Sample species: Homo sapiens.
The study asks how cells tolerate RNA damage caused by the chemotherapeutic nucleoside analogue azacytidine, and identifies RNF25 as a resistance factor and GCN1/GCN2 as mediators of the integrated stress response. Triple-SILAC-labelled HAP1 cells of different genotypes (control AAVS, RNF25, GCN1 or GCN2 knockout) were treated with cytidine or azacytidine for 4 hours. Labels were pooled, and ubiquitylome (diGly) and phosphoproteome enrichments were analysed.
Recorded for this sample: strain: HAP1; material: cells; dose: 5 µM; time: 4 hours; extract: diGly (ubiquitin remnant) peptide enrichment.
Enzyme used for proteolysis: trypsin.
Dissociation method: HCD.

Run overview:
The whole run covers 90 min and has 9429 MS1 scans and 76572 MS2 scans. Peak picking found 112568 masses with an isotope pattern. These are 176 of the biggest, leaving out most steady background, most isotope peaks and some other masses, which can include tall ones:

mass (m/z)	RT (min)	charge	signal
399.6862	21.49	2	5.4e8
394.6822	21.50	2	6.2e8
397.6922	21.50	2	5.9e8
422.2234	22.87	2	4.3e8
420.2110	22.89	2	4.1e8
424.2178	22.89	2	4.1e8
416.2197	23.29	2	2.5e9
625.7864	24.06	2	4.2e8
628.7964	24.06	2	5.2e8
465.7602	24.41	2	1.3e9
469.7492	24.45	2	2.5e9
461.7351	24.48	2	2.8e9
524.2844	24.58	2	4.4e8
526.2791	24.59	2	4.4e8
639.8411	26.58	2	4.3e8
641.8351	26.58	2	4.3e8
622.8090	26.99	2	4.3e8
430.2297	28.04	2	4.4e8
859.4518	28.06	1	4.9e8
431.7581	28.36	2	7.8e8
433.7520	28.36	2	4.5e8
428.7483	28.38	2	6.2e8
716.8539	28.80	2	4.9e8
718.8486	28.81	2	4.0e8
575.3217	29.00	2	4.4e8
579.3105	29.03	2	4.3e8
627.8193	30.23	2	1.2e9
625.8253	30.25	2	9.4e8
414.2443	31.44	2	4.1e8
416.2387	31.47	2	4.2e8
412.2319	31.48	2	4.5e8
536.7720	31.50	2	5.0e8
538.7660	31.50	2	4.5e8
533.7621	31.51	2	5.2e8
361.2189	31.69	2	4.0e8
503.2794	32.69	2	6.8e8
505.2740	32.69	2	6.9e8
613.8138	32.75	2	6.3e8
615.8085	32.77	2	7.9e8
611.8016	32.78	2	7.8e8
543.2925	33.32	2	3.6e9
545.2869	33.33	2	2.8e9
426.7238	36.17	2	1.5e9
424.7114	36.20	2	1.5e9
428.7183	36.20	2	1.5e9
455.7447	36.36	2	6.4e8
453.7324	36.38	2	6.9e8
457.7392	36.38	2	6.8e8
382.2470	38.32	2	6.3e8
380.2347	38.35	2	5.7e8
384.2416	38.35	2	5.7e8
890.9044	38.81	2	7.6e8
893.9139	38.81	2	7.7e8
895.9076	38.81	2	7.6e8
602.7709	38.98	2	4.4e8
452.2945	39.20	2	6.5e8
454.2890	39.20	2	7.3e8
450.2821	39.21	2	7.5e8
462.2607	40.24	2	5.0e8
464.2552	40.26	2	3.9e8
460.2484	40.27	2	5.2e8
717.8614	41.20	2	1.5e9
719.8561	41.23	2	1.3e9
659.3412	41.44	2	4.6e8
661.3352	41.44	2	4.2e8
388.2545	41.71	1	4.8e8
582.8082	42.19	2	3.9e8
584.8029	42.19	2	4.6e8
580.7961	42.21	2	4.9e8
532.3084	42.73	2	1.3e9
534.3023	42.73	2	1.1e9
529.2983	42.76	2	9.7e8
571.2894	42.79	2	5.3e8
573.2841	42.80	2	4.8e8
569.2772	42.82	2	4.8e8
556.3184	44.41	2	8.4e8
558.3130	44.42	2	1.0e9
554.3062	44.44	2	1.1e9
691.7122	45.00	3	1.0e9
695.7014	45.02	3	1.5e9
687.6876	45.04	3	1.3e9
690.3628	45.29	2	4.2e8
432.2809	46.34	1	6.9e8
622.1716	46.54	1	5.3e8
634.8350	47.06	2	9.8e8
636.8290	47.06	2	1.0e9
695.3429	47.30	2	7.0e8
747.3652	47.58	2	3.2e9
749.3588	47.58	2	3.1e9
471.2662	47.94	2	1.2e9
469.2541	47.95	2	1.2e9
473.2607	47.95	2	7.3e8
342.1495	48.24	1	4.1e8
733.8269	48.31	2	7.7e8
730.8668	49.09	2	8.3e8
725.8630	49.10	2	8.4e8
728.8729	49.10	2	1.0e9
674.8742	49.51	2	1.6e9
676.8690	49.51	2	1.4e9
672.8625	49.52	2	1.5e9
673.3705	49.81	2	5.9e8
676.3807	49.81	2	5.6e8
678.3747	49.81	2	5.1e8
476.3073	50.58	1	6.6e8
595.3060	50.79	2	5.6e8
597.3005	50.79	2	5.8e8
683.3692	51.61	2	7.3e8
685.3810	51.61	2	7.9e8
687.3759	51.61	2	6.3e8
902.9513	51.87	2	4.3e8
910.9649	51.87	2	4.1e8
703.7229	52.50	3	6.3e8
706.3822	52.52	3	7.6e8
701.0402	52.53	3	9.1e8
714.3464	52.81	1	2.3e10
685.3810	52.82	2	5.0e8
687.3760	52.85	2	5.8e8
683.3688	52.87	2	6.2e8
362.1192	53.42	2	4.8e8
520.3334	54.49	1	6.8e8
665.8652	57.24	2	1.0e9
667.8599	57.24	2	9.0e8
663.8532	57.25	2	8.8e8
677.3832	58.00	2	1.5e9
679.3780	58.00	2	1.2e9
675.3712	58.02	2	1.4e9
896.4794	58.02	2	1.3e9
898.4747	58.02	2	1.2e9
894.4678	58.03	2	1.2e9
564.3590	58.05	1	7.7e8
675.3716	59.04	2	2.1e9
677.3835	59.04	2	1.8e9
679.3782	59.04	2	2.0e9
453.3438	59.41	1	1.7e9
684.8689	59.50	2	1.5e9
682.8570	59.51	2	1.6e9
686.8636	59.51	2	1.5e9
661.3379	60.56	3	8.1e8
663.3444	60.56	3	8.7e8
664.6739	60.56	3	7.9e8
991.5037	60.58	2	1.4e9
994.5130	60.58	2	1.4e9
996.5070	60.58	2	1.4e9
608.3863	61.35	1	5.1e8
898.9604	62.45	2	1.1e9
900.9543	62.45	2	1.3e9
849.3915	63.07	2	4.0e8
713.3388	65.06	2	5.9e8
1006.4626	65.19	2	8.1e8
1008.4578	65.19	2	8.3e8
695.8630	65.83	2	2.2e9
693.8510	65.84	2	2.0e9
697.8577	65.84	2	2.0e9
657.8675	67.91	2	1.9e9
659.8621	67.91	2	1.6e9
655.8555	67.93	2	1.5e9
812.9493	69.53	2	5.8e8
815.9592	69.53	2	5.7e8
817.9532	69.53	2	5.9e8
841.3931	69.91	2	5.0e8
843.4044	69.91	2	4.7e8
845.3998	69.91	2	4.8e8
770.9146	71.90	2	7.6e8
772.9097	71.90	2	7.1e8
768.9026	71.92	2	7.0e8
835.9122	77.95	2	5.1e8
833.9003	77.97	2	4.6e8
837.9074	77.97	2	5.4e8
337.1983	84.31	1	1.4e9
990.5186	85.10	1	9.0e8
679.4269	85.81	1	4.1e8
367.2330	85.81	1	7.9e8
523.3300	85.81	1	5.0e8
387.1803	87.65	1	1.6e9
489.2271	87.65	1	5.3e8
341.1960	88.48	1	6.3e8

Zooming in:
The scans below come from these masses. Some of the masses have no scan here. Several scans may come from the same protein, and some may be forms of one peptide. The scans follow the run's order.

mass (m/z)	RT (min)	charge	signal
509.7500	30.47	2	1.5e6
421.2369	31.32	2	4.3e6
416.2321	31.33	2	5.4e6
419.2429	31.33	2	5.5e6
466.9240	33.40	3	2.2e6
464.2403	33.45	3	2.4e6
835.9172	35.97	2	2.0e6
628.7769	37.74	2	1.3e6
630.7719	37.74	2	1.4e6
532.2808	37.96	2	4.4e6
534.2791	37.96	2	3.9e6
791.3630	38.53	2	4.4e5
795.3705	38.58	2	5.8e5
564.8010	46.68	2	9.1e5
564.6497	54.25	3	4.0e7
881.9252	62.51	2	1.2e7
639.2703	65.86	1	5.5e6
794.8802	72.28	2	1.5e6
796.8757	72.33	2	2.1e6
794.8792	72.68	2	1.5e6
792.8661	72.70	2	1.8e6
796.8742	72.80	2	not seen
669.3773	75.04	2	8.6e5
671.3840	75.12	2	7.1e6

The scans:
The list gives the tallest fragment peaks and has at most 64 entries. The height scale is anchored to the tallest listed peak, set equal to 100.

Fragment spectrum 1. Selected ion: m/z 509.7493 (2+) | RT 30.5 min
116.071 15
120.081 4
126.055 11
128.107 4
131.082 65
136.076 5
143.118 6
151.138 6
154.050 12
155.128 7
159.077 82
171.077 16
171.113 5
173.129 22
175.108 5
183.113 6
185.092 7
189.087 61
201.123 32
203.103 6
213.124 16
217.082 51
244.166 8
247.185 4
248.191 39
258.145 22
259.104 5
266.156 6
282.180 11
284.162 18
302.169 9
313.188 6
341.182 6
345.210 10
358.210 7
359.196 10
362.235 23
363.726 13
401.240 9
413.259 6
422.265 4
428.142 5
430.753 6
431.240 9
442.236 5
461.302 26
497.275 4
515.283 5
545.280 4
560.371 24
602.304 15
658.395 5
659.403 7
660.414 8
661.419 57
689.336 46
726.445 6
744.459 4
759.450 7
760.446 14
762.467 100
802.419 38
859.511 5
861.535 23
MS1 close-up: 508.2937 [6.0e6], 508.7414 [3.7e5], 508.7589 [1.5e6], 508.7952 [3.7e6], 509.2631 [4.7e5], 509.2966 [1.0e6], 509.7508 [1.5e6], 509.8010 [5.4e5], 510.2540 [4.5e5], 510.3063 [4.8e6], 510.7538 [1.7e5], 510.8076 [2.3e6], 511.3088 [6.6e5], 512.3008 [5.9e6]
Ranking:
1) SELSGNFEK(+8.01) [99%]
Assignments:
120.08 → imm F
155.13 → y1
189.09 → a2
217.08 → b2
258.15 → int. LSG
259.10 → int. SGN
302.17 → a3
431.24 → y3
545.28 → y4
602.30 → y5
689.34 → y6
802.42 → y7

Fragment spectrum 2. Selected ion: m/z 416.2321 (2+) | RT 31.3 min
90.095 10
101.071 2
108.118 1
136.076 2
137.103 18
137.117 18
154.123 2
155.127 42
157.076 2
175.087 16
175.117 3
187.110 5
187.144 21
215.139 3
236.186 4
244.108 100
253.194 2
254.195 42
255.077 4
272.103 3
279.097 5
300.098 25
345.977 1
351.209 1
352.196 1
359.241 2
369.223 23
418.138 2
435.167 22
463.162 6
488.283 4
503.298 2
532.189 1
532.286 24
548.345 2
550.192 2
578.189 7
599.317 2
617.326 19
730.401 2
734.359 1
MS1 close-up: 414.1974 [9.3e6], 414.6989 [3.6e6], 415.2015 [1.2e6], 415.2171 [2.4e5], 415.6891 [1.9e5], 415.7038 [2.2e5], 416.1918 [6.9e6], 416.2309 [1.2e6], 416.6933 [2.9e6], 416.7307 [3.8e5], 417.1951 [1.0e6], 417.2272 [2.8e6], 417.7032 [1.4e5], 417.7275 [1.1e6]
Ranking:
1) TLEEAIR [40%]
2) TLEEALR [40%]
3) TIEELAR [10%]
Assignments, taking the likeliest candidate:
175.12 → y1
187.14 → a2
215.14 → b2
359.24 → y3
488.28 → y4
599.32 → y5-H2O
617.33 → y5
730.40 → y6

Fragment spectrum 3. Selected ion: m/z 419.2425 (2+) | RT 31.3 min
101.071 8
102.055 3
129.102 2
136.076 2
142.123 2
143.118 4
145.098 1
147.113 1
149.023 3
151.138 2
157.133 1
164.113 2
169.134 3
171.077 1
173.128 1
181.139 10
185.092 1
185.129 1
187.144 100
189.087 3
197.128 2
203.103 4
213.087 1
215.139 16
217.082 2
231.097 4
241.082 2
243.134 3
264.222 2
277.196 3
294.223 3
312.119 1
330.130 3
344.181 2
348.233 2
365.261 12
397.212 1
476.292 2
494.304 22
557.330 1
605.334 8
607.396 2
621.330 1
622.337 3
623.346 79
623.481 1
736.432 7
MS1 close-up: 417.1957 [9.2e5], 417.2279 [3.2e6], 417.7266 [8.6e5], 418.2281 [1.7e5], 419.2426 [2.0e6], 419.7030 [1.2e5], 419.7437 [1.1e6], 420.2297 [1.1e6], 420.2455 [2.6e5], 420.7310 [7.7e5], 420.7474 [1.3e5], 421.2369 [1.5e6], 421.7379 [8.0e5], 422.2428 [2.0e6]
Ranking:
1) TLEEAIR(+6.02) [65%]
2) TLEEALR(+6.02) [35%]
Assignments, taking the likeliest candidate:
102.06 → imm E
157.13 → int. AI-CO
164.11 → y1-NH3
181.14 → y1
185.13 → int. AI
187.14 → a2
197.13 → b2-H2O
215.14 → b2
243.13 → int. LE
277.20 → y2-NH3
294.22 → y2
312.12 → int. EEA-H2O
330.13 → int. EEA
344.18 → b3
348.23 → y3-NH3
365.26 → y3
476.29 → y4-H2O
494.30 → y4
605.33 → y5-H2O
623.35 → y5
736.43 → y6

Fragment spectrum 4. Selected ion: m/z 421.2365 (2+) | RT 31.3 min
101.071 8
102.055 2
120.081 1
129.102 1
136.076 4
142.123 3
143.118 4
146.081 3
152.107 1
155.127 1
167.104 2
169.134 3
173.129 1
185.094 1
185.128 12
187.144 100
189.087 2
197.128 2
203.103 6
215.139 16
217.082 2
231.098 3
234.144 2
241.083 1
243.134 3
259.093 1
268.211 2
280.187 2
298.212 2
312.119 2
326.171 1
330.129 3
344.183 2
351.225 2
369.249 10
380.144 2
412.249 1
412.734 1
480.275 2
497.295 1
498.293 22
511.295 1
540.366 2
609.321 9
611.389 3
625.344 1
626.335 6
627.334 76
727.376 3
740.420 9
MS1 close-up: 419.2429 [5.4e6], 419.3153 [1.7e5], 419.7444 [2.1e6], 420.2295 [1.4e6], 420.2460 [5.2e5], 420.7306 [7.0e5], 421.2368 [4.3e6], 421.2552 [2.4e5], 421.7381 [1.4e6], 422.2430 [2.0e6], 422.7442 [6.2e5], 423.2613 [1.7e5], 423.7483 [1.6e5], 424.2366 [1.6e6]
Ranking:
1) TLEEAIR(+10.01) [65%]
2) TLEEALR(+10.01) [35%]
Assignments, taking the likeliest candidate:
102.06 → imm E
185.13 → y1
187.14 → a2
197.13 → b2-H2O
215.14 → b2
231.10 → int. EE-CO
241.08 → int. EE-H2O
243.13 → int. LE
259.09 → int. EE
298.21 → y2
312.12 → int. EEA-H2O
326.17 → b3-H2O
330.13 → int. EEA
344.18 → b3
369.25 → y3
498.29 → y4
609.32 → y5-H2O
627.33 → y5
740.42 → y6

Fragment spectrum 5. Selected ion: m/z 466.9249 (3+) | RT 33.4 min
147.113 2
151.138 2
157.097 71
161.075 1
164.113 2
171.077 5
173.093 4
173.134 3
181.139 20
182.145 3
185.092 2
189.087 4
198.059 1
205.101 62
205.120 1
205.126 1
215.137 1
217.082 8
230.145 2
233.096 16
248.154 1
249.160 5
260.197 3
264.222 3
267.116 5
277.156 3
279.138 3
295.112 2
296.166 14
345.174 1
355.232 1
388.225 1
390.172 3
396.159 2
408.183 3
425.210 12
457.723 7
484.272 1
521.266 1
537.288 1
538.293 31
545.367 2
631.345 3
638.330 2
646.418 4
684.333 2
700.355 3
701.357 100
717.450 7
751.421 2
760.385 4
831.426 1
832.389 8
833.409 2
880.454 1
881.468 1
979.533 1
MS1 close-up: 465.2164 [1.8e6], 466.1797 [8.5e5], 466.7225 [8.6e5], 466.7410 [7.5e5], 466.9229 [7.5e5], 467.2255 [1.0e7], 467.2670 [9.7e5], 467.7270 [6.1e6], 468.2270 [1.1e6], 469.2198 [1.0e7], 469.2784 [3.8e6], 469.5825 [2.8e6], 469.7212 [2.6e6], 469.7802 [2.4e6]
Ranking:
1) TADK(+4.03)VELGDSDLK(+4.03) [65%]
Assignments:
151.14 → y1
173.09 → b2
264.22 → y2
638.33 → y6
751.42 → y7
880.45 → y8
979.53 → y9

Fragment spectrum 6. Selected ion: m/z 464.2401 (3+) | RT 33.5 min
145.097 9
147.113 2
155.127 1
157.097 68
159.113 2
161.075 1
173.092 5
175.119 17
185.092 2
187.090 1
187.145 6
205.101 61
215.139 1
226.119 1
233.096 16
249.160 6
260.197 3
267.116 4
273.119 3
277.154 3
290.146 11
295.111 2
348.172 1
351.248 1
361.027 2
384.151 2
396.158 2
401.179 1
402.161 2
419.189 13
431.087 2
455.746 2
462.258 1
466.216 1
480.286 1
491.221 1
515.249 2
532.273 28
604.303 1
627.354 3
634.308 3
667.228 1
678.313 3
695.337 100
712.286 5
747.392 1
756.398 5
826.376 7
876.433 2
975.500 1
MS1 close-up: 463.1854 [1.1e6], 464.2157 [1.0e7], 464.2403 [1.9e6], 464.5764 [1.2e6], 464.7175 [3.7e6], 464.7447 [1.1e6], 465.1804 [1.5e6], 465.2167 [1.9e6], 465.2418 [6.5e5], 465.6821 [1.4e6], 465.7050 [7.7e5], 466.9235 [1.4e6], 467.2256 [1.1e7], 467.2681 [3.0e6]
Ranking:
1) TADKVELGDSDLK [90%]
Assignments:
145.10 → a2
147.11 → y1
173.09 → b2
260.20 → y2
462.26 → y4
634.31 → y6
747.39 → y7
876.43 → y8
975.50 → y9
Looks chimeric with: TMYLEDR, 2+, precursor 464.22. Ions: y1 175.12, b2 233.10, y2 290.15, b3 396.16, y3 419.19, y4 532.27, y5 695.34, y6 826.38

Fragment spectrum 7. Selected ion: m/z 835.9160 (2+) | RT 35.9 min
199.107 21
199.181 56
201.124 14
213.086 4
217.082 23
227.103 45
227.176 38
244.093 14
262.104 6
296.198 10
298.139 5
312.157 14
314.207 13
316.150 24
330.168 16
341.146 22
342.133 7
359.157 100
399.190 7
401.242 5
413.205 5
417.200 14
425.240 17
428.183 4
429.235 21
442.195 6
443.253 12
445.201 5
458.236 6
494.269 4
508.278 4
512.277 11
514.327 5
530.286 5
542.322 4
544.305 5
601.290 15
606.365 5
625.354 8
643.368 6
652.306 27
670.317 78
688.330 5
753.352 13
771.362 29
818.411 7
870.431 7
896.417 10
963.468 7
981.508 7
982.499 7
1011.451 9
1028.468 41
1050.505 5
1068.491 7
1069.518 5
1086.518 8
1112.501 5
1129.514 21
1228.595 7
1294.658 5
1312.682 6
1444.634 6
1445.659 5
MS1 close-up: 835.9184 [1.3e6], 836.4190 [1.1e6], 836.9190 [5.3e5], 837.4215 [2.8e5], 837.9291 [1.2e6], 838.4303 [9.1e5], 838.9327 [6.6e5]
Ranking:
1) ILSEVTPDQSK(+114.04)PEN [99%]
Assignments:
199.11 → int. TP
199.18 → a2
201.12 → int. LS
213.09 → int. PD
217.08 → int. SE
227.10 → int. PE
227.18 → b2
244.09 → y2-H2O
262.10 → y2
296.20 → b3-H2O
298.14 → int. SEV-H2O
312.16 → int. LSE-H2O
314.21 → b3
316.15 → int. SEV
330.17 → int. LSE
341.15 → y3-H2O
342.13 → y3-NH3
359.16 → y3
413.21 → int. VTPD
417.20 → int. SEVT
425.24 → b4-H2O
429.24 → int. LSEV
442.20 → int. TPDQ
443.25 → b4
458.24 → int. QSK(+114.04)
514.33 → a5
542.32 → b5
601.29 → y4
625.35 → b6-H2O
643.37 → b6
670.32 → y5-H2O
688.33 → y5
1011.45 → y8-NH3
1028.47 → y8
1112.50 → y9-NH3
1129.51 → y9
1228.60 → y10
1294.66 → b11-H2O
1312.68 → b11
1444.63 → y12

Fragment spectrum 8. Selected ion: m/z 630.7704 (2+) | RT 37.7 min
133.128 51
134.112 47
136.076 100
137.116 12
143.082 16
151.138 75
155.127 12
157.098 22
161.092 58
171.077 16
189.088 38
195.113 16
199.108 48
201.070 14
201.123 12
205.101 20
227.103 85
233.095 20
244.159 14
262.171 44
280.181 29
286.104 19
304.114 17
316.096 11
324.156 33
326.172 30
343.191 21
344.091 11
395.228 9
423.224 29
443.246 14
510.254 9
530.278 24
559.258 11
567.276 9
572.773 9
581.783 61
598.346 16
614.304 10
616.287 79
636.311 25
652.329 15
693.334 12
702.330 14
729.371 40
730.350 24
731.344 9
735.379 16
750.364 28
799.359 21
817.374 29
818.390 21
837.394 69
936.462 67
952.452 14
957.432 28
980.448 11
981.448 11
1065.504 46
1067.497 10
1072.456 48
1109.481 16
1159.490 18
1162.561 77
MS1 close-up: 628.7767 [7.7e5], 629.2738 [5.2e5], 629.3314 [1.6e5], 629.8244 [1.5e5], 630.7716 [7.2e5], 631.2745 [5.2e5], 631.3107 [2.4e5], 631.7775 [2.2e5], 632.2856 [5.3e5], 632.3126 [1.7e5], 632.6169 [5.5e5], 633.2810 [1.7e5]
Ranking:
1) TSDC[+125.0477]IGSEGMK[+8.0142] [90%]
Assignments:
137.12 → y1-H2O
155.13 → y1
161.09 → a2
171.08 → b2-H2O
189.09 → b2
286.10 → b3-H2O
304.11 → b3
343.19 → y3
559.26 → y5
616.29 → y6
729.37 → y7
957.43 → y8
1072.46 → y9
1159.49 → y10

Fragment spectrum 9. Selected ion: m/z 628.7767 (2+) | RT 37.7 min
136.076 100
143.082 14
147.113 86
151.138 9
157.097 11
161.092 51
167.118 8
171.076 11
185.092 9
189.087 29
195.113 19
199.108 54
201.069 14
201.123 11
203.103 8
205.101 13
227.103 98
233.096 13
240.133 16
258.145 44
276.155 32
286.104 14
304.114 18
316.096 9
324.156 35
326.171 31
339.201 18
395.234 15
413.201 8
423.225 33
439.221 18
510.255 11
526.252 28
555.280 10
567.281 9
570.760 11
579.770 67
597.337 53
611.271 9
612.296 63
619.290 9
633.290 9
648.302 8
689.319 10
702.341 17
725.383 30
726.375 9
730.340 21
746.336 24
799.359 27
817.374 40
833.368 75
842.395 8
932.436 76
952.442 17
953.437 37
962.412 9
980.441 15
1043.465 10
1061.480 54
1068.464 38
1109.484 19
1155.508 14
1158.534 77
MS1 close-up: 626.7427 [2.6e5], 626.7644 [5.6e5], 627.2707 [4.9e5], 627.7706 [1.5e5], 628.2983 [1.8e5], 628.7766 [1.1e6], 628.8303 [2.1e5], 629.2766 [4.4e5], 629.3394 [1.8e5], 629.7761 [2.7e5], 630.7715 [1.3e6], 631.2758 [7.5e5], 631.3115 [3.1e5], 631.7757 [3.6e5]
Compared with scan 8, this peptide measures about 3.99 Da lighter. Recurring here: that scan's b2 and b3. Moved by the same mass: that scan's y1 to 151.14, y3 to 339.20, y5 to 555.28, y6 to 612.30, y7 to 725.38.
Ranking:
1) TSDC[+125.0477]IGSEGMK[+4.0251] [90%]
Assignments:
151.14 → y1
161.09 → a2
171.08 → b2-H2O
189.09 → b2
286.10 → b3-H2O
304.11 → b3
339.20 → y3
555.28 → y5
612.30 → y6
725.38 → y7
953.44 → y8
1068.46 → y9
1155.51 → y10

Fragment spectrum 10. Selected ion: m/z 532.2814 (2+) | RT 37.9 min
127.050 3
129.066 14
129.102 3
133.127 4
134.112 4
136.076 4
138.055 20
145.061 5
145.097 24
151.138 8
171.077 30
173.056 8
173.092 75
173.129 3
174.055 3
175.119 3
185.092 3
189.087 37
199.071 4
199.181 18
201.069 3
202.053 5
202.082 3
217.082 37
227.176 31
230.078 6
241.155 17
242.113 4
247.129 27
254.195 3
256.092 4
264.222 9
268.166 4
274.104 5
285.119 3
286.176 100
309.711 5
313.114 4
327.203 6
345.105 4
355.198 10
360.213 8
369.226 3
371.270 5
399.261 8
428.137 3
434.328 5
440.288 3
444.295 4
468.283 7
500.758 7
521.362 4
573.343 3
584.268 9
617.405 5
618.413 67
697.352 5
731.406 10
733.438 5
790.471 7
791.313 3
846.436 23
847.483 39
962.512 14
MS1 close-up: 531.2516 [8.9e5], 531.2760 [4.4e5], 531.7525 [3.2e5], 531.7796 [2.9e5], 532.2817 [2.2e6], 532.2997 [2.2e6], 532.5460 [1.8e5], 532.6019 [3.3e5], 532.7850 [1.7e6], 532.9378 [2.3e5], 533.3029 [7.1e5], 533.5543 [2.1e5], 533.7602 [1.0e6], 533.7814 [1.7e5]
Ranking:
1) TDGGDPSGLLK(+4.03) [99%]
Assignments:
133.13 → y1-H2O
134.11 → y1-NH3
151.14 → y1
189.09 → a2
199.07 → b2-H2O
217.08 → b2
230.08 → int. DGG
242.11 → int. PSG
256.09 → b3-H2O
264.22 → y2
274.10 → b3
309.71 → y6++
313.11 → b4-H2O
345.11 → int. DGGD
355.20 → int. PSGL
428.14 → b5-H2O
434.33 → y4
468.28 → int. PSGLL
521.36 → y5
618.41 → y6
733.44 → y7
847.48 → y9
962.51 → y10

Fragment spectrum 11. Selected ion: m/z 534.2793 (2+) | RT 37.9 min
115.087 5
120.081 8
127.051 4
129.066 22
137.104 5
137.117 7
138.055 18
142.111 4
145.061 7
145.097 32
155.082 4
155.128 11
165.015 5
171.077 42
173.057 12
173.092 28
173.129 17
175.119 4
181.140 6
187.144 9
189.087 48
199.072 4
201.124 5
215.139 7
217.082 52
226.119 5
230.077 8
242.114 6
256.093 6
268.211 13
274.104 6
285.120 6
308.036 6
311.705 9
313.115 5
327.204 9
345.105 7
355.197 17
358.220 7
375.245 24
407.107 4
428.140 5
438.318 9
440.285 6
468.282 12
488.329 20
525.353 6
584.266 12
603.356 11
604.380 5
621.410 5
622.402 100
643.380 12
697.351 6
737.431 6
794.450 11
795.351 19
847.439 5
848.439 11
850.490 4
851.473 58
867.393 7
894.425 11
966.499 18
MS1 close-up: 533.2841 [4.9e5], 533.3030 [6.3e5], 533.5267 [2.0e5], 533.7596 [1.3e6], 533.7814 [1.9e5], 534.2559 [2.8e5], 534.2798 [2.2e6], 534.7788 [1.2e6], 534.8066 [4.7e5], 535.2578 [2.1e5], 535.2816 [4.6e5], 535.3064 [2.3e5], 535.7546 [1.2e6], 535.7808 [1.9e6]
Against scan 10, the neutral mass is about 4.00 Da heavier. Recurring here: scan 10's b2 and b3. Moved by the same mass, divided by the ion's charge: that scan's y2 to 268.21, y4 to 438.32, y5 to 525.35, y6 to 622.40, y6++ to 311.71.
Ranking:
1) TDGGDPSGLLK(+8.01) [99%]
Assignments:
127.05 → int. SG-H2O
137.12 → y1-H2O
145.06 → int. SG
155.13 → y1
173.06 → int. DG
189.09 → a2
199.07 → b2-H2O
217.08 → b2
230.08 → int. DGG
242.11 → int. PSG
256.09 → b3-H2O
268.21 → y2
274.10 → b3
311.71 → y6++
313.12 → b4-H2O
345.11 → int. DGGD
355.20 → int. PSGL
428.14 → b5-H2O
438.32 → y4
468.28 → int. PSGLL
525.35 → y5
622.40 → y6
737.43 → y7
794.45 → y8
851.47 → y9
966.50 → y10

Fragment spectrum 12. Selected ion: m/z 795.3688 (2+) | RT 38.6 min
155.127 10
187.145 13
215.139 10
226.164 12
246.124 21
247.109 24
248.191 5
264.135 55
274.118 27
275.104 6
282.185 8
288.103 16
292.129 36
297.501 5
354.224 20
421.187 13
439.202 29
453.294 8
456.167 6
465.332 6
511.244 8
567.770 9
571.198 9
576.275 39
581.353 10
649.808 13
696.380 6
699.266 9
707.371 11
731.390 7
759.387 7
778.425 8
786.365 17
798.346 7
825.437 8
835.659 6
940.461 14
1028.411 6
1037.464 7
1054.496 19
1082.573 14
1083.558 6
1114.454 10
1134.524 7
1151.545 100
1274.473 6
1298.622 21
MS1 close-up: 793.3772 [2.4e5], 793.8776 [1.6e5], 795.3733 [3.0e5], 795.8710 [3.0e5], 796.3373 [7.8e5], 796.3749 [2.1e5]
Ranking:
1) QYFPNDEDQVGAAK(+8.01) [99%]
Assignments:
155.13 → y1
226.16 → y2
264.14 → a2
274.12 → b2-H2O
275.10 → b2-NH3
292.13 → b2
354.22 → y4
421.19 → b3-H2O
439.20 → b3
453.29 → y5
567.77 → y11-NH3++
571.20 → int. PNDED
576.28 → y11++
581.35 → y6
649.81 → y12++
696.38 → y7
786.37 → prec-H2O++
940.46 → y9
1037.46 → y10-NH3
1054.50 → y10
1134.52 → y11-NH3
1151.55 → y11
1298.62 → y12

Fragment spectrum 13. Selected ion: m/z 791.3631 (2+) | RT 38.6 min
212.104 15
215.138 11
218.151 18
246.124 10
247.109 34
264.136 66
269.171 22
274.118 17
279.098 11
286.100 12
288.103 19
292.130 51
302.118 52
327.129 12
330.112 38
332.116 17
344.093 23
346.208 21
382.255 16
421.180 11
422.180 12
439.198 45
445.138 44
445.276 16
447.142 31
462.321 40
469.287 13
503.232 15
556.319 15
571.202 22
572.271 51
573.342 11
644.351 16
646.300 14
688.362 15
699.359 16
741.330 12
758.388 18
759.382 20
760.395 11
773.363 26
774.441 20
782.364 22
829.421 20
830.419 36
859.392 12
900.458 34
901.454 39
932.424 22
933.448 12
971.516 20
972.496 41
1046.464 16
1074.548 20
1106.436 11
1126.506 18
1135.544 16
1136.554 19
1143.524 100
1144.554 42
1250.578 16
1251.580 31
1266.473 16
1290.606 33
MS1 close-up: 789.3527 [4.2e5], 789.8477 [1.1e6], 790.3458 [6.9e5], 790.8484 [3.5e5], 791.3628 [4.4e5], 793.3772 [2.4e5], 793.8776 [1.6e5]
Relative to scan 12, this peptide measures about 8.01 Da lighter. Shared peaks include scan 12's b2 and b3. Shifted by that mass: that scan's y2 to 218.15, y4 to 346.21, y5 to 445.28, y6 to 573.34, y7 to 688.36.
Ranking:
1) QYFPNDEDQVGAAK [99%]
Assignments:
218.15 → y2
264.14 → a2
274.12 → b2-H2O
292.13 → b2
327.13 → int. PND
346.21 → y4
421.18 → b3-H2O
439.20 → b3
445.28 → y5
556.32 → y6-NH3
571.20 → int. PNDED
572.27 → y11++
573.34 → y6
688.36 → y7
782.36 → prec-H2O++
932.42 → y9
1046.46 → y10
1126.51 → y11-NH3
1143.52 → y11
1290.61 → y12

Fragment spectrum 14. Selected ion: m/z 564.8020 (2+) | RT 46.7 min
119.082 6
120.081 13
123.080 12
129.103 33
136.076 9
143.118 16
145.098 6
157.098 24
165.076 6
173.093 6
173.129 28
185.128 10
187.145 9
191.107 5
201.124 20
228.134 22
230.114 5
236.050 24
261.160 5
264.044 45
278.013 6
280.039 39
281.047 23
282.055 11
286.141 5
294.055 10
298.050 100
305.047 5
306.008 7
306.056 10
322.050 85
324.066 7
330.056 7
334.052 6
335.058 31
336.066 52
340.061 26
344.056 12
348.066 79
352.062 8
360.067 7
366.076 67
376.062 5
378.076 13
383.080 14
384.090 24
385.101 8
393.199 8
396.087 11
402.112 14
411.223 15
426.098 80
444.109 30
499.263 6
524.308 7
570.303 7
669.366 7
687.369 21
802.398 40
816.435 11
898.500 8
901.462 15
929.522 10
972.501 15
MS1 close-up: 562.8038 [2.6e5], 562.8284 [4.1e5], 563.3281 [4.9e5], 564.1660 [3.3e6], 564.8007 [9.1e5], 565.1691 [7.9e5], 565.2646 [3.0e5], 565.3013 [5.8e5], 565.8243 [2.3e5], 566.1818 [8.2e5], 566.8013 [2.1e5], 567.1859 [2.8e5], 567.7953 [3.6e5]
Ranking:
1) GVAVDYLPER(+10.01) [99%]
Assignments:
129.10 → a2
136.08 → imm Y
157.10 → b2
185.13 → y1
228.13 → b3
411.22 → y3
524.31 → y4
669.37 → y5-H2O
687.37 → y5
802.40 → y6
901.46 → y7
972.50 → y8

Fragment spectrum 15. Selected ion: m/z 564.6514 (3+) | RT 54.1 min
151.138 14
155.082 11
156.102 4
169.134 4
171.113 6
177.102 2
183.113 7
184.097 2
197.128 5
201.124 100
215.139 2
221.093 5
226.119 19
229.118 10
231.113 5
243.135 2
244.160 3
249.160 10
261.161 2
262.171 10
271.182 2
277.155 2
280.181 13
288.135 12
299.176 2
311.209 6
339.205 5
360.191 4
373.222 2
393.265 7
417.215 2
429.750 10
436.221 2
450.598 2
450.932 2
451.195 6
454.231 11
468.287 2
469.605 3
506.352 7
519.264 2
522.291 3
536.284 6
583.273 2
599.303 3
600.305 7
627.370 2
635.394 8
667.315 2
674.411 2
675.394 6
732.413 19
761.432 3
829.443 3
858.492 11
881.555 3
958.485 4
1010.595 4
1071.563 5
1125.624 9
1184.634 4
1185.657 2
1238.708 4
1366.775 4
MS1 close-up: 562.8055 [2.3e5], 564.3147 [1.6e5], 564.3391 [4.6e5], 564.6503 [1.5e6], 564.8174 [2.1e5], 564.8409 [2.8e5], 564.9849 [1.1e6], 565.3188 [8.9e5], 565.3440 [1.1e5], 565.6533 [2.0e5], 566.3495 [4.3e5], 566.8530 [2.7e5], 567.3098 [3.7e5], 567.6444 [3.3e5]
Ranking: unassigned

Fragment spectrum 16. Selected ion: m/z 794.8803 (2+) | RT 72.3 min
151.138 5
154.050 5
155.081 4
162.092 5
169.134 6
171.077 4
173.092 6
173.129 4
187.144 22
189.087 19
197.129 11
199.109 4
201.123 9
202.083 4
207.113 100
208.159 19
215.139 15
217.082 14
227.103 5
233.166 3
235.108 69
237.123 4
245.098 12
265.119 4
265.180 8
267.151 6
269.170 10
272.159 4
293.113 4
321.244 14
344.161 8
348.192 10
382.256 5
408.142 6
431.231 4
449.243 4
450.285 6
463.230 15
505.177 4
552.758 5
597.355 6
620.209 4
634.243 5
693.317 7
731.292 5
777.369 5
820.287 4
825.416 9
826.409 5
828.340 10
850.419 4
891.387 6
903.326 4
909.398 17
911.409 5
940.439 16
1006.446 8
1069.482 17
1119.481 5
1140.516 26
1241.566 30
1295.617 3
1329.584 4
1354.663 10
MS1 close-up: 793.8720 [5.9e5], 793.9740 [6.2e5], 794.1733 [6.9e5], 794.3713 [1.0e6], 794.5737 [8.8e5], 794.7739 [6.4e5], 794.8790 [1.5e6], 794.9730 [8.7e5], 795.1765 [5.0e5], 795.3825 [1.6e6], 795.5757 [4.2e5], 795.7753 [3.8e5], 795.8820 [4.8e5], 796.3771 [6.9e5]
Ranking:
1) SFLTAEDC[+125.0477]FELGK[+4.0251] [90%]
Assignments:
151.14 → y1
155.08 → int. TA-H2O
173.09 → int. TA
187.14 → int. LT-CO
197.13 → int. LT-H2O
207.11 → a2
208.16 → y2
215.14 → int. LT
235.11 → b2
321.24 → y3
348.19 → b3
431.23 → b4-H2O
449.24 → b4
450.29 → y4
505.18 → int. C[+125.0477]FE
597.36 → y5
825.42 → y6
940.44 → y7
1069.48 → y8
1140.52 → y9
1241.57 → y10

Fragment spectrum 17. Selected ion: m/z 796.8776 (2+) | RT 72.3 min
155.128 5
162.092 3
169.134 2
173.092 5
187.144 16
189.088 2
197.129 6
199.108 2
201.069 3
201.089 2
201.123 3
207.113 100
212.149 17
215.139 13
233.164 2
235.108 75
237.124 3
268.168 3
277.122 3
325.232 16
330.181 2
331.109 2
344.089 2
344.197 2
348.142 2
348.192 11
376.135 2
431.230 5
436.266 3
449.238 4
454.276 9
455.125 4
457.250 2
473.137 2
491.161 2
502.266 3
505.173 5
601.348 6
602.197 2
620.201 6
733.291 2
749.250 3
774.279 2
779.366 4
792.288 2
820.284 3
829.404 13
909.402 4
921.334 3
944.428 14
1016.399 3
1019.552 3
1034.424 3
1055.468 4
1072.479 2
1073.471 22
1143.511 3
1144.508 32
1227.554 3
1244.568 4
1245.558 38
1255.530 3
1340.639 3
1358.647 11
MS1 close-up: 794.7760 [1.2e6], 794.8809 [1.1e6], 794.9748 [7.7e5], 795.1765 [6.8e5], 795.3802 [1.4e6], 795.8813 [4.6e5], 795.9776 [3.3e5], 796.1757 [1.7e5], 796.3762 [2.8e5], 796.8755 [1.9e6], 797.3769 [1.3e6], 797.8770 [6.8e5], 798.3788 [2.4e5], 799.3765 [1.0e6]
Against scan 16, the neutral mass is about 3.99 Da heavier. Shared peaks include scan 16's b2, b3 and b4. Shifted by that mass: that scan's y1 to 155.13, y2 to 212.15, y3 to 325.23, y4 to 454.28, y5 to 601.35.
Ranking:
1) SFLTAEDC[+125.0477]FELGK[+8.0142] [90%]
Assignments:
155.13 → y1
173.09 → int. TA
187.14 → int. LT-CO
197.13 → int. LT-H2O
201.09 → int. AE
207.11 → a2
212.15 → y2
215.14 → int. LT
235.11 → b2
325.23 → y3
330.18 → b3-H2O
344.09 → int. DC[+125.0477]
348.19 → b3
376.14 → int. C[+125.0477]F
431.23 → b4-H2O
436.27 → y4-H2O
449.24 → b4
454.28 → y4
455.13 → int. EDC[+125.0477]-H2O
473.14 → int. EDC[+125.0477]
491.16 → int. DC[+125.0477]F
502.27 → b5-H2O
505.17 → int. C[+125.0477]FE
601.35 → y5
620.20 → int. EDC[+125.0477]F
829.40 → y6
944.43 → y7
1055.47 → y8-H2O
1073.47 → y8
1144.51 → y9
1227.55 → y10-H2O
1245.56 → y10
1340.64 → y11-H2O
1358.65 → y11

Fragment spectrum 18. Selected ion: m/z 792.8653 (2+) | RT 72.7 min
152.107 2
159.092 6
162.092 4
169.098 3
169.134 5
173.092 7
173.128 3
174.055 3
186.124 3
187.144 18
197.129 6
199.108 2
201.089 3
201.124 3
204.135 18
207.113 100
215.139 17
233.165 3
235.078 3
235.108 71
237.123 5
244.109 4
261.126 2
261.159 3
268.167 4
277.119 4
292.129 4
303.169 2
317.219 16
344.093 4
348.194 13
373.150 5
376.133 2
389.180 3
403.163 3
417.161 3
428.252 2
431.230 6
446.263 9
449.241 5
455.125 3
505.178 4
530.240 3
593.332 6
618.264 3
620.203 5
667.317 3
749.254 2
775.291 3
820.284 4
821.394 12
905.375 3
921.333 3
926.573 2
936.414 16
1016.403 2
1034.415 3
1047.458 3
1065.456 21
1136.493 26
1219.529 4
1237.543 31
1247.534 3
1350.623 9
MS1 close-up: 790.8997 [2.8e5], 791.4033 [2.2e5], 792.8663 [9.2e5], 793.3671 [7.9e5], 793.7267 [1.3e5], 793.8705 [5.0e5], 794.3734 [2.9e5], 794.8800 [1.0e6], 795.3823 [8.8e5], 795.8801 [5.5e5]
Compared with scan 16, this peptide measures about 4.03 Da lighter. Recurring here: that scan's b2, b3 and b4. Moved by the same mass: scan 16's y2 to 204.14, y3 to 317.22, y4 to 446.26, y5 to 593.33, y6 to 821.39.
Ranking:
1) SFLTAEDC[+125.0477]FELGK [90%]
Assignments:
173.09 → int. TA
186.12 → y2-H2O
187.14 → int. LT-CO
197.13 → int. LT-H2O
201.09 → int. AE
204.14 → y2
207.11 → a2
215.14 → int. LT
233.17 → int. FL-CO
235.11 → b2
261.16 → int. FL
277.12 → int. FE
317.22 → y3
344.09 → int. DC[+125.0477]
348.19 → b3
376.13 → int. C[+125.0477]F
417.16 → int. TAED
428.25 → y4-H2O
431.23 → b4-H2O
446.26 → y4
449.24 → b4
505.18 → int. C[+125.0477]FE
593.33 → y5
618.26 → int. C[+125.0477]FEL
620.20 → int. EDC[+125.0477]F
821.39 → y6
936.41 → y7
1065.46 → y8
1136.49 → y9
1219.53 → y10-H2O
1237.54 → y10
1350.62 → y11

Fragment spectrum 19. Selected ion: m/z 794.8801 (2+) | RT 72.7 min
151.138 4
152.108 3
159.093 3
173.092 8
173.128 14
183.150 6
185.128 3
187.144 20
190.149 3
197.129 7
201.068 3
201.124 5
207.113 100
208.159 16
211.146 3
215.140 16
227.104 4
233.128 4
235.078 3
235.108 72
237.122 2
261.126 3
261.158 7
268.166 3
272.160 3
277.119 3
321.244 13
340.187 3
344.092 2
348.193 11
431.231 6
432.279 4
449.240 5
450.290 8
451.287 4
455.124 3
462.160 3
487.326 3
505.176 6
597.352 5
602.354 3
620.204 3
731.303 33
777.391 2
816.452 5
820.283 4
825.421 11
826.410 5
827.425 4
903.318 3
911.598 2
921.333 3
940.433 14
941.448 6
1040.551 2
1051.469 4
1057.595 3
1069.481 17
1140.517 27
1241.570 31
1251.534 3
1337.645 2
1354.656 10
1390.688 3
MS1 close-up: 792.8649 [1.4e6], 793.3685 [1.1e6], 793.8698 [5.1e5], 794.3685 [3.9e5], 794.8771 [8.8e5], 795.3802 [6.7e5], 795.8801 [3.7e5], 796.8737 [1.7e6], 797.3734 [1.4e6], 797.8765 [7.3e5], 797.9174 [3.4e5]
The same precursor as scan 16 and at about the same time. Shared peaks include that scan's y3, y4, y5, y6, y7, y8, y9 and y10.
Ranking:
1) SFLTAEDC[+125.0477]FELGK[+4.0251] [90%]
Assignments:
151.14 → y1
173.09 → int. TA
187.14 → int. LT-CO
190.15 → y2-H2O
197.13 → int. LT-H2O
207.11 → a2
208.16 → y2
215.14 → int. LT
235.11 → b2
261.16 → int. FL
277.12 → int. FE
321.24 → y3
344.09 → int. DC[+125.0477]
348.19 → b3
431.23 → b4-H2O
432.28 → y4-H2O
449.24 → b4
450.29 → y4
505.18 → int. C[+125.0477]FE
597.35 → y5
620.20 → int. EDC[+125.0477]F
825.42 → y6
940.43 → y7
1051.47 → y8-H2O
1069.48 → y8
1140.52 → y9
1241.57 → y10
1337.65 → y11-NH3
1354.66 → y11

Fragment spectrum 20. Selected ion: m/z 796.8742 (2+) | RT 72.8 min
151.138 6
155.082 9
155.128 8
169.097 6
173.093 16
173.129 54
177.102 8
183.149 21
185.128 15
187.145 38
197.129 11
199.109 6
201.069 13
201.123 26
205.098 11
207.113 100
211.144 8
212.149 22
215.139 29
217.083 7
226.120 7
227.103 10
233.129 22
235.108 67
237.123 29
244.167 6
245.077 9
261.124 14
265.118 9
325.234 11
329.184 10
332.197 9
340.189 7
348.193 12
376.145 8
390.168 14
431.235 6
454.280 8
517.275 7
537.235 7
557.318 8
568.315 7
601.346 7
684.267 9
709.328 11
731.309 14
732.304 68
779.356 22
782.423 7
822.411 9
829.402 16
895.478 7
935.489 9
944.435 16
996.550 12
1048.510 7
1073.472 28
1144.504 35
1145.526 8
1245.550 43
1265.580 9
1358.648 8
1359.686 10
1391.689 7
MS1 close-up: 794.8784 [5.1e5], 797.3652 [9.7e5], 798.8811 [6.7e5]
The same precursor as scan 17 and at about the same time. Recurring here: scan 17's y4, y5, y6, y7, y8, y9, y10 and y11.
Ranking:
1) SFLTAEDC[+125.0477]FELGK[+8.0142] [90%]
Assignments:
155.13 → y1
207.11 → a2
212.15 → y2
235.11 → b2
325.23 → y3
348.19 → b3
431.24 → b4-H2O
454.28 → y4
537.24 → y8++
601.35 → y5
829.40 → y6
944.44 → y7
1073.47 → y8
1144.50 → y9
1245.55 → y10
1358.65 → y11

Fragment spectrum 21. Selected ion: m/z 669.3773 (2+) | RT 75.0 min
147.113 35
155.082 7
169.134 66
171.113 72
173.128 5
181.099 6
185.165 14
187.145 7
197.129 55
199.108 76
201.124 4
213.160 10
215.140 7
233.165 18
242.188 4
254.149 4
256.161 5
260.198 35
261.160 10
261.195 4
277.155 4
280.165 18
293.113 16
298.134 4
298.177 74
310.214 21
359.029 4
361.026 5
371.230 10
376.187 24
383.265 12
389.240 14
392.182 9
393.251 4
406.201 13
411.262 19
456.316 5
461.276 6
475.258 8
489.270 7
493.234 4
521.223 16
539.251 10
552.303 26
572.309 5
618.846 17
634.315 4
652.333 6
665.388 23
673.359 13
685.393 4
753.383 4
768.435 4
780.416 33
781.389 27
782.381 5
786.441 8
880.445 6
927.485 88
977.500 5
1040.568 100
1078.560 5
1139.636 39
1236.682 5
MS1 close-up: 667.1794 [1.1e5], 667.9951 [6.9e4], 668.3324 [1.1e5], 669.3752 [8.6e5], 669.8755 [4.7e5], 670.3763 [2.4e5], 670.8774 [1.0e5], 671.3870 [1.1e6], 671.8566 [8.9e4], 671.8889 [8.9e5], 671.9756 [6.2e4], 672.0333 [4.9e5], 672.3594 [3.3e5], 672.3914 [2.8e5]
Ranking:
1) TPVLFDIYEIK [90%]
Assignments:
147.11 → y1
169.13 → int. PV-CO
171.11 → a2
181.10 → b2-H2O
185.17 → int. VL-CO
197.13 → int. PV
199.11 → b2
213.16 → int. VL
233.17 → int. LF-CO
242.19 → y2-H2O
260.20 → y2
261.16 → int. LF
277.16 → int. IY
280.17 → b3-H2O
293.11 → int. YE
298.18 → b3
310.21 → int. PVL
371.23 → y3-H2O
376.19 → int. LFD
383.27 → a4
389.24 → y3
392.18 → int. DIY
393.25 → b4-H2O
406.20 → int. IYE
411.26 → b4
475.26 → int. VLFD
489.27 → int. LFDI
521.22 → int. DIYE
539.25 → int. FDIY
552.30 → y4
572.31 → int. PVLFD
618.85 → y10++
665.39 → y5
673.36 → b6
685.39 → int. PVLFDI
768.44 → b7-H2O
780.42 → y6
786.44 → b7
927.49 → y7
1040.57 → y8
1139.64 → y9
1236.68 → y10

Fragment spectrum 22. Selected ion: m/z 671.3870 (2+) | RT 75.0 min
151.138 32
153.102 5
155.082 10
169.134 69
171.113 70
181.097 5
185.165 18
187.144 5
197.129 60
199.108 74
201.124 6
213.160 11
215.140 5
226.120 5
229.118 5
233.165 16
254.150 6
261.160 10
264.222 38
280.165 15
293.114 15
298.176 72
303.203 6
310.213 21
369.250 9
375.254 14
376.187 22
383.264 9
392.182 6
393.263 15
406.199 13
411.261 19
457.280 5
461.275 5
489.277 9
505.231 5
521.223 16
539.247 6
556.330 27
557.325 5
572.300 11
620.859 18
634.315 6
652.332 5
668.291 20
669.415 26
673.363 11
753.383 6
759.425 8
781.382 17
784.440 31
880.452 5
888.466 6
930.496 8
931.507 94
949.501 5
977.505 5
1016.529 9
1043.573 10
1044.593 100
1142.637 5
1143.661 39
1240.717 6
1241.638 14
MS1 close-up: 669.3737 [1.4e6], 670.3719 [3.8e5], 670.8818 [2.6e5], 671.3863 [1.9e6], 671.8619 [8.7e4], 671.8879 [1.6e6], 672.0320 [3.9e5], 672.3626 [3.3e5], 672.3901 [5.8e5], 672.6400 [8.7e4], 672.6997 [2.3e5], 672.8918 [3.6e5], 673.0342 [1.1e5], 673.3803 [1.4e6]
Against scan 21, the neutral mass is about 4.02 Da heavier. Shared peaks include scan 21's b2, b3, b4 and b6. Shifted by that mass: scan 21's y1 to 151.14, y2 to 264.22, y3 to 393.26, y4 to 556.33, y5 to 669.42.
Ranking:
1) TPVLFDIYEIK(+4.03) [99%]
Assignments:
151.14 → y1
169.13 → int. PV-CO
171.11 → a2
181.10 → b2-H2O
185.17 → int. VL-CO
197.13 → int. PV
199.11 → b2
201.12 → int. DI-CO
213.16 → int. VL
229.12 → int. DI
233.17 → int. LF-CO
261.16 → int. LF
264.22 → y2
280.17 → b3-H2O
293.11 → int. YE
298.18 → b3
310.21 → int. PVL
375.25 → y3-H2O
376.19 → int. LFD
383.26 → a4
392.18 → int. DIY
393.26 → y3
406.20 → int. IYE
411.26 → b4
457.28 → int. PVLF
521.22 → int. DIYE
539.25 → int. FDIY
556.33 → y4
620.86 → y10++
669.42 → y5
673.36 → b6
784.44 → y6
931.51 → y7
949.50 → b8
1044.59 → y8
1143.66 → y9
1240.72 → y10

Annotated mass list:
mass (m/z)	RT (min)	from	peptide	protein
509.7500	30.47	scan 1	SELSGNFEK(+8.01)	ANXA11 (or a close relative)
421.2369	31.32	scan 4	TLEEAIR(+10.01) (I or L uncertain)	ANXA11 (or a close relative)
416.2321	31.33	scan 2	TLEEAIR (only a guess)	ANXA11 (or a close relative), if the peptide is right
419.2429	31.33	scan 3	TLEEAIR(+6.02) (I or L uncertain)	ANXA11 (or a close relative)
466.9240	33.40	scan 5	TADK(+4.03)VELGDSDLK(+4.03) (uncertain)	NFRKB, if the peptide is right
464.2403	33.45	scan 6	TADKVELGDSDLK	NFRKB
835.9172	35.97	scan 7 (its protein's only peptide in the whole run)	ILSEVTPDQSK(+114.04)PEN	OIP5 (rests on one peptide)
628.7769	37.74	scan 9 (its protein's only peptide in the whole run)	TSDC[+125.0477]IGSEGMK[+4.0251]	ARID4A (rests on one peptide)
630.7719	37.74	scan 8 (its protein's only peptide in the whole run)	TSDC[+125.0477]IGSEGMK[+8.0142]	ARID4A (rests on one peptide)
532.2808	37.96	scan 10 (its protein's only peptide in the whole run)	TDGGDPSGLLK(+4.03)	ALAS1 (rests on one peptide)
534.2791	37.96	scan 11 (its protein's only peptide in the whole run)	TDGGDPSGLLK(+8.01)	ALAS1 (rests on one peptide)
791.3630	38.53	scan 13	QYFPNDEDQVGAAK	P4HA1
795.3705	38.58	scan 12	QYFPNDEDQVGAAK(+8.01)	P4HA1
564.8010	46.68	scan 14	GVAVDYLPER(+10.01)	P4HA1
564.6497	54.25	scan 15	no label	-
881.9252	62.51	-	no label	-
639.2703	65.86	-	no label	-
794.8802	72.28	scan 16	SFLTAEDC[+125.0477]FELGK[+4.0251]	P4HA1
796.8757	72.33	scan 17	SFLTAEDC[+125.0477]FELGK[+8.0142]	P4HA1
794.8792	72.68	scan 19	SFLTAEDC[+125.0477]FELGK[+4.0251]	P4HA1
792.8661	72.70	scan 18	SFLTAEDC[+125.0477]FELGK	P4HA1
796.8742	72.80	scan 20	SFLTAEDC[+125.0477]FELGK[+8.0142]	P4HA1
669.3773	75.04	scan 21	TPVLFDIYEIK	ANXA11
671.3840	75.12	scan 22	TPVLFDIYEIK(+4.03)	ANXA11

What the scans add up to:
- Scans 1, 3, 4, 21 and 22: 3 peptides of Annexin A11 (ANXA11, P50995). These scans cover residues 256-264, 272-282 and 321-327 of its 505 residues. 2 of the peptides could also come from a close relative. Scan 2 may belong here too.
- Scans 12, 13, 14, 16, 17, 18, 19 and 20: 3 peptides of Prolyl 4-hydroxylase subunit alpha-1 (P4HA1, P13674). These scans cover residues 119-132, 160-172 and 277-286 of its 534 residues.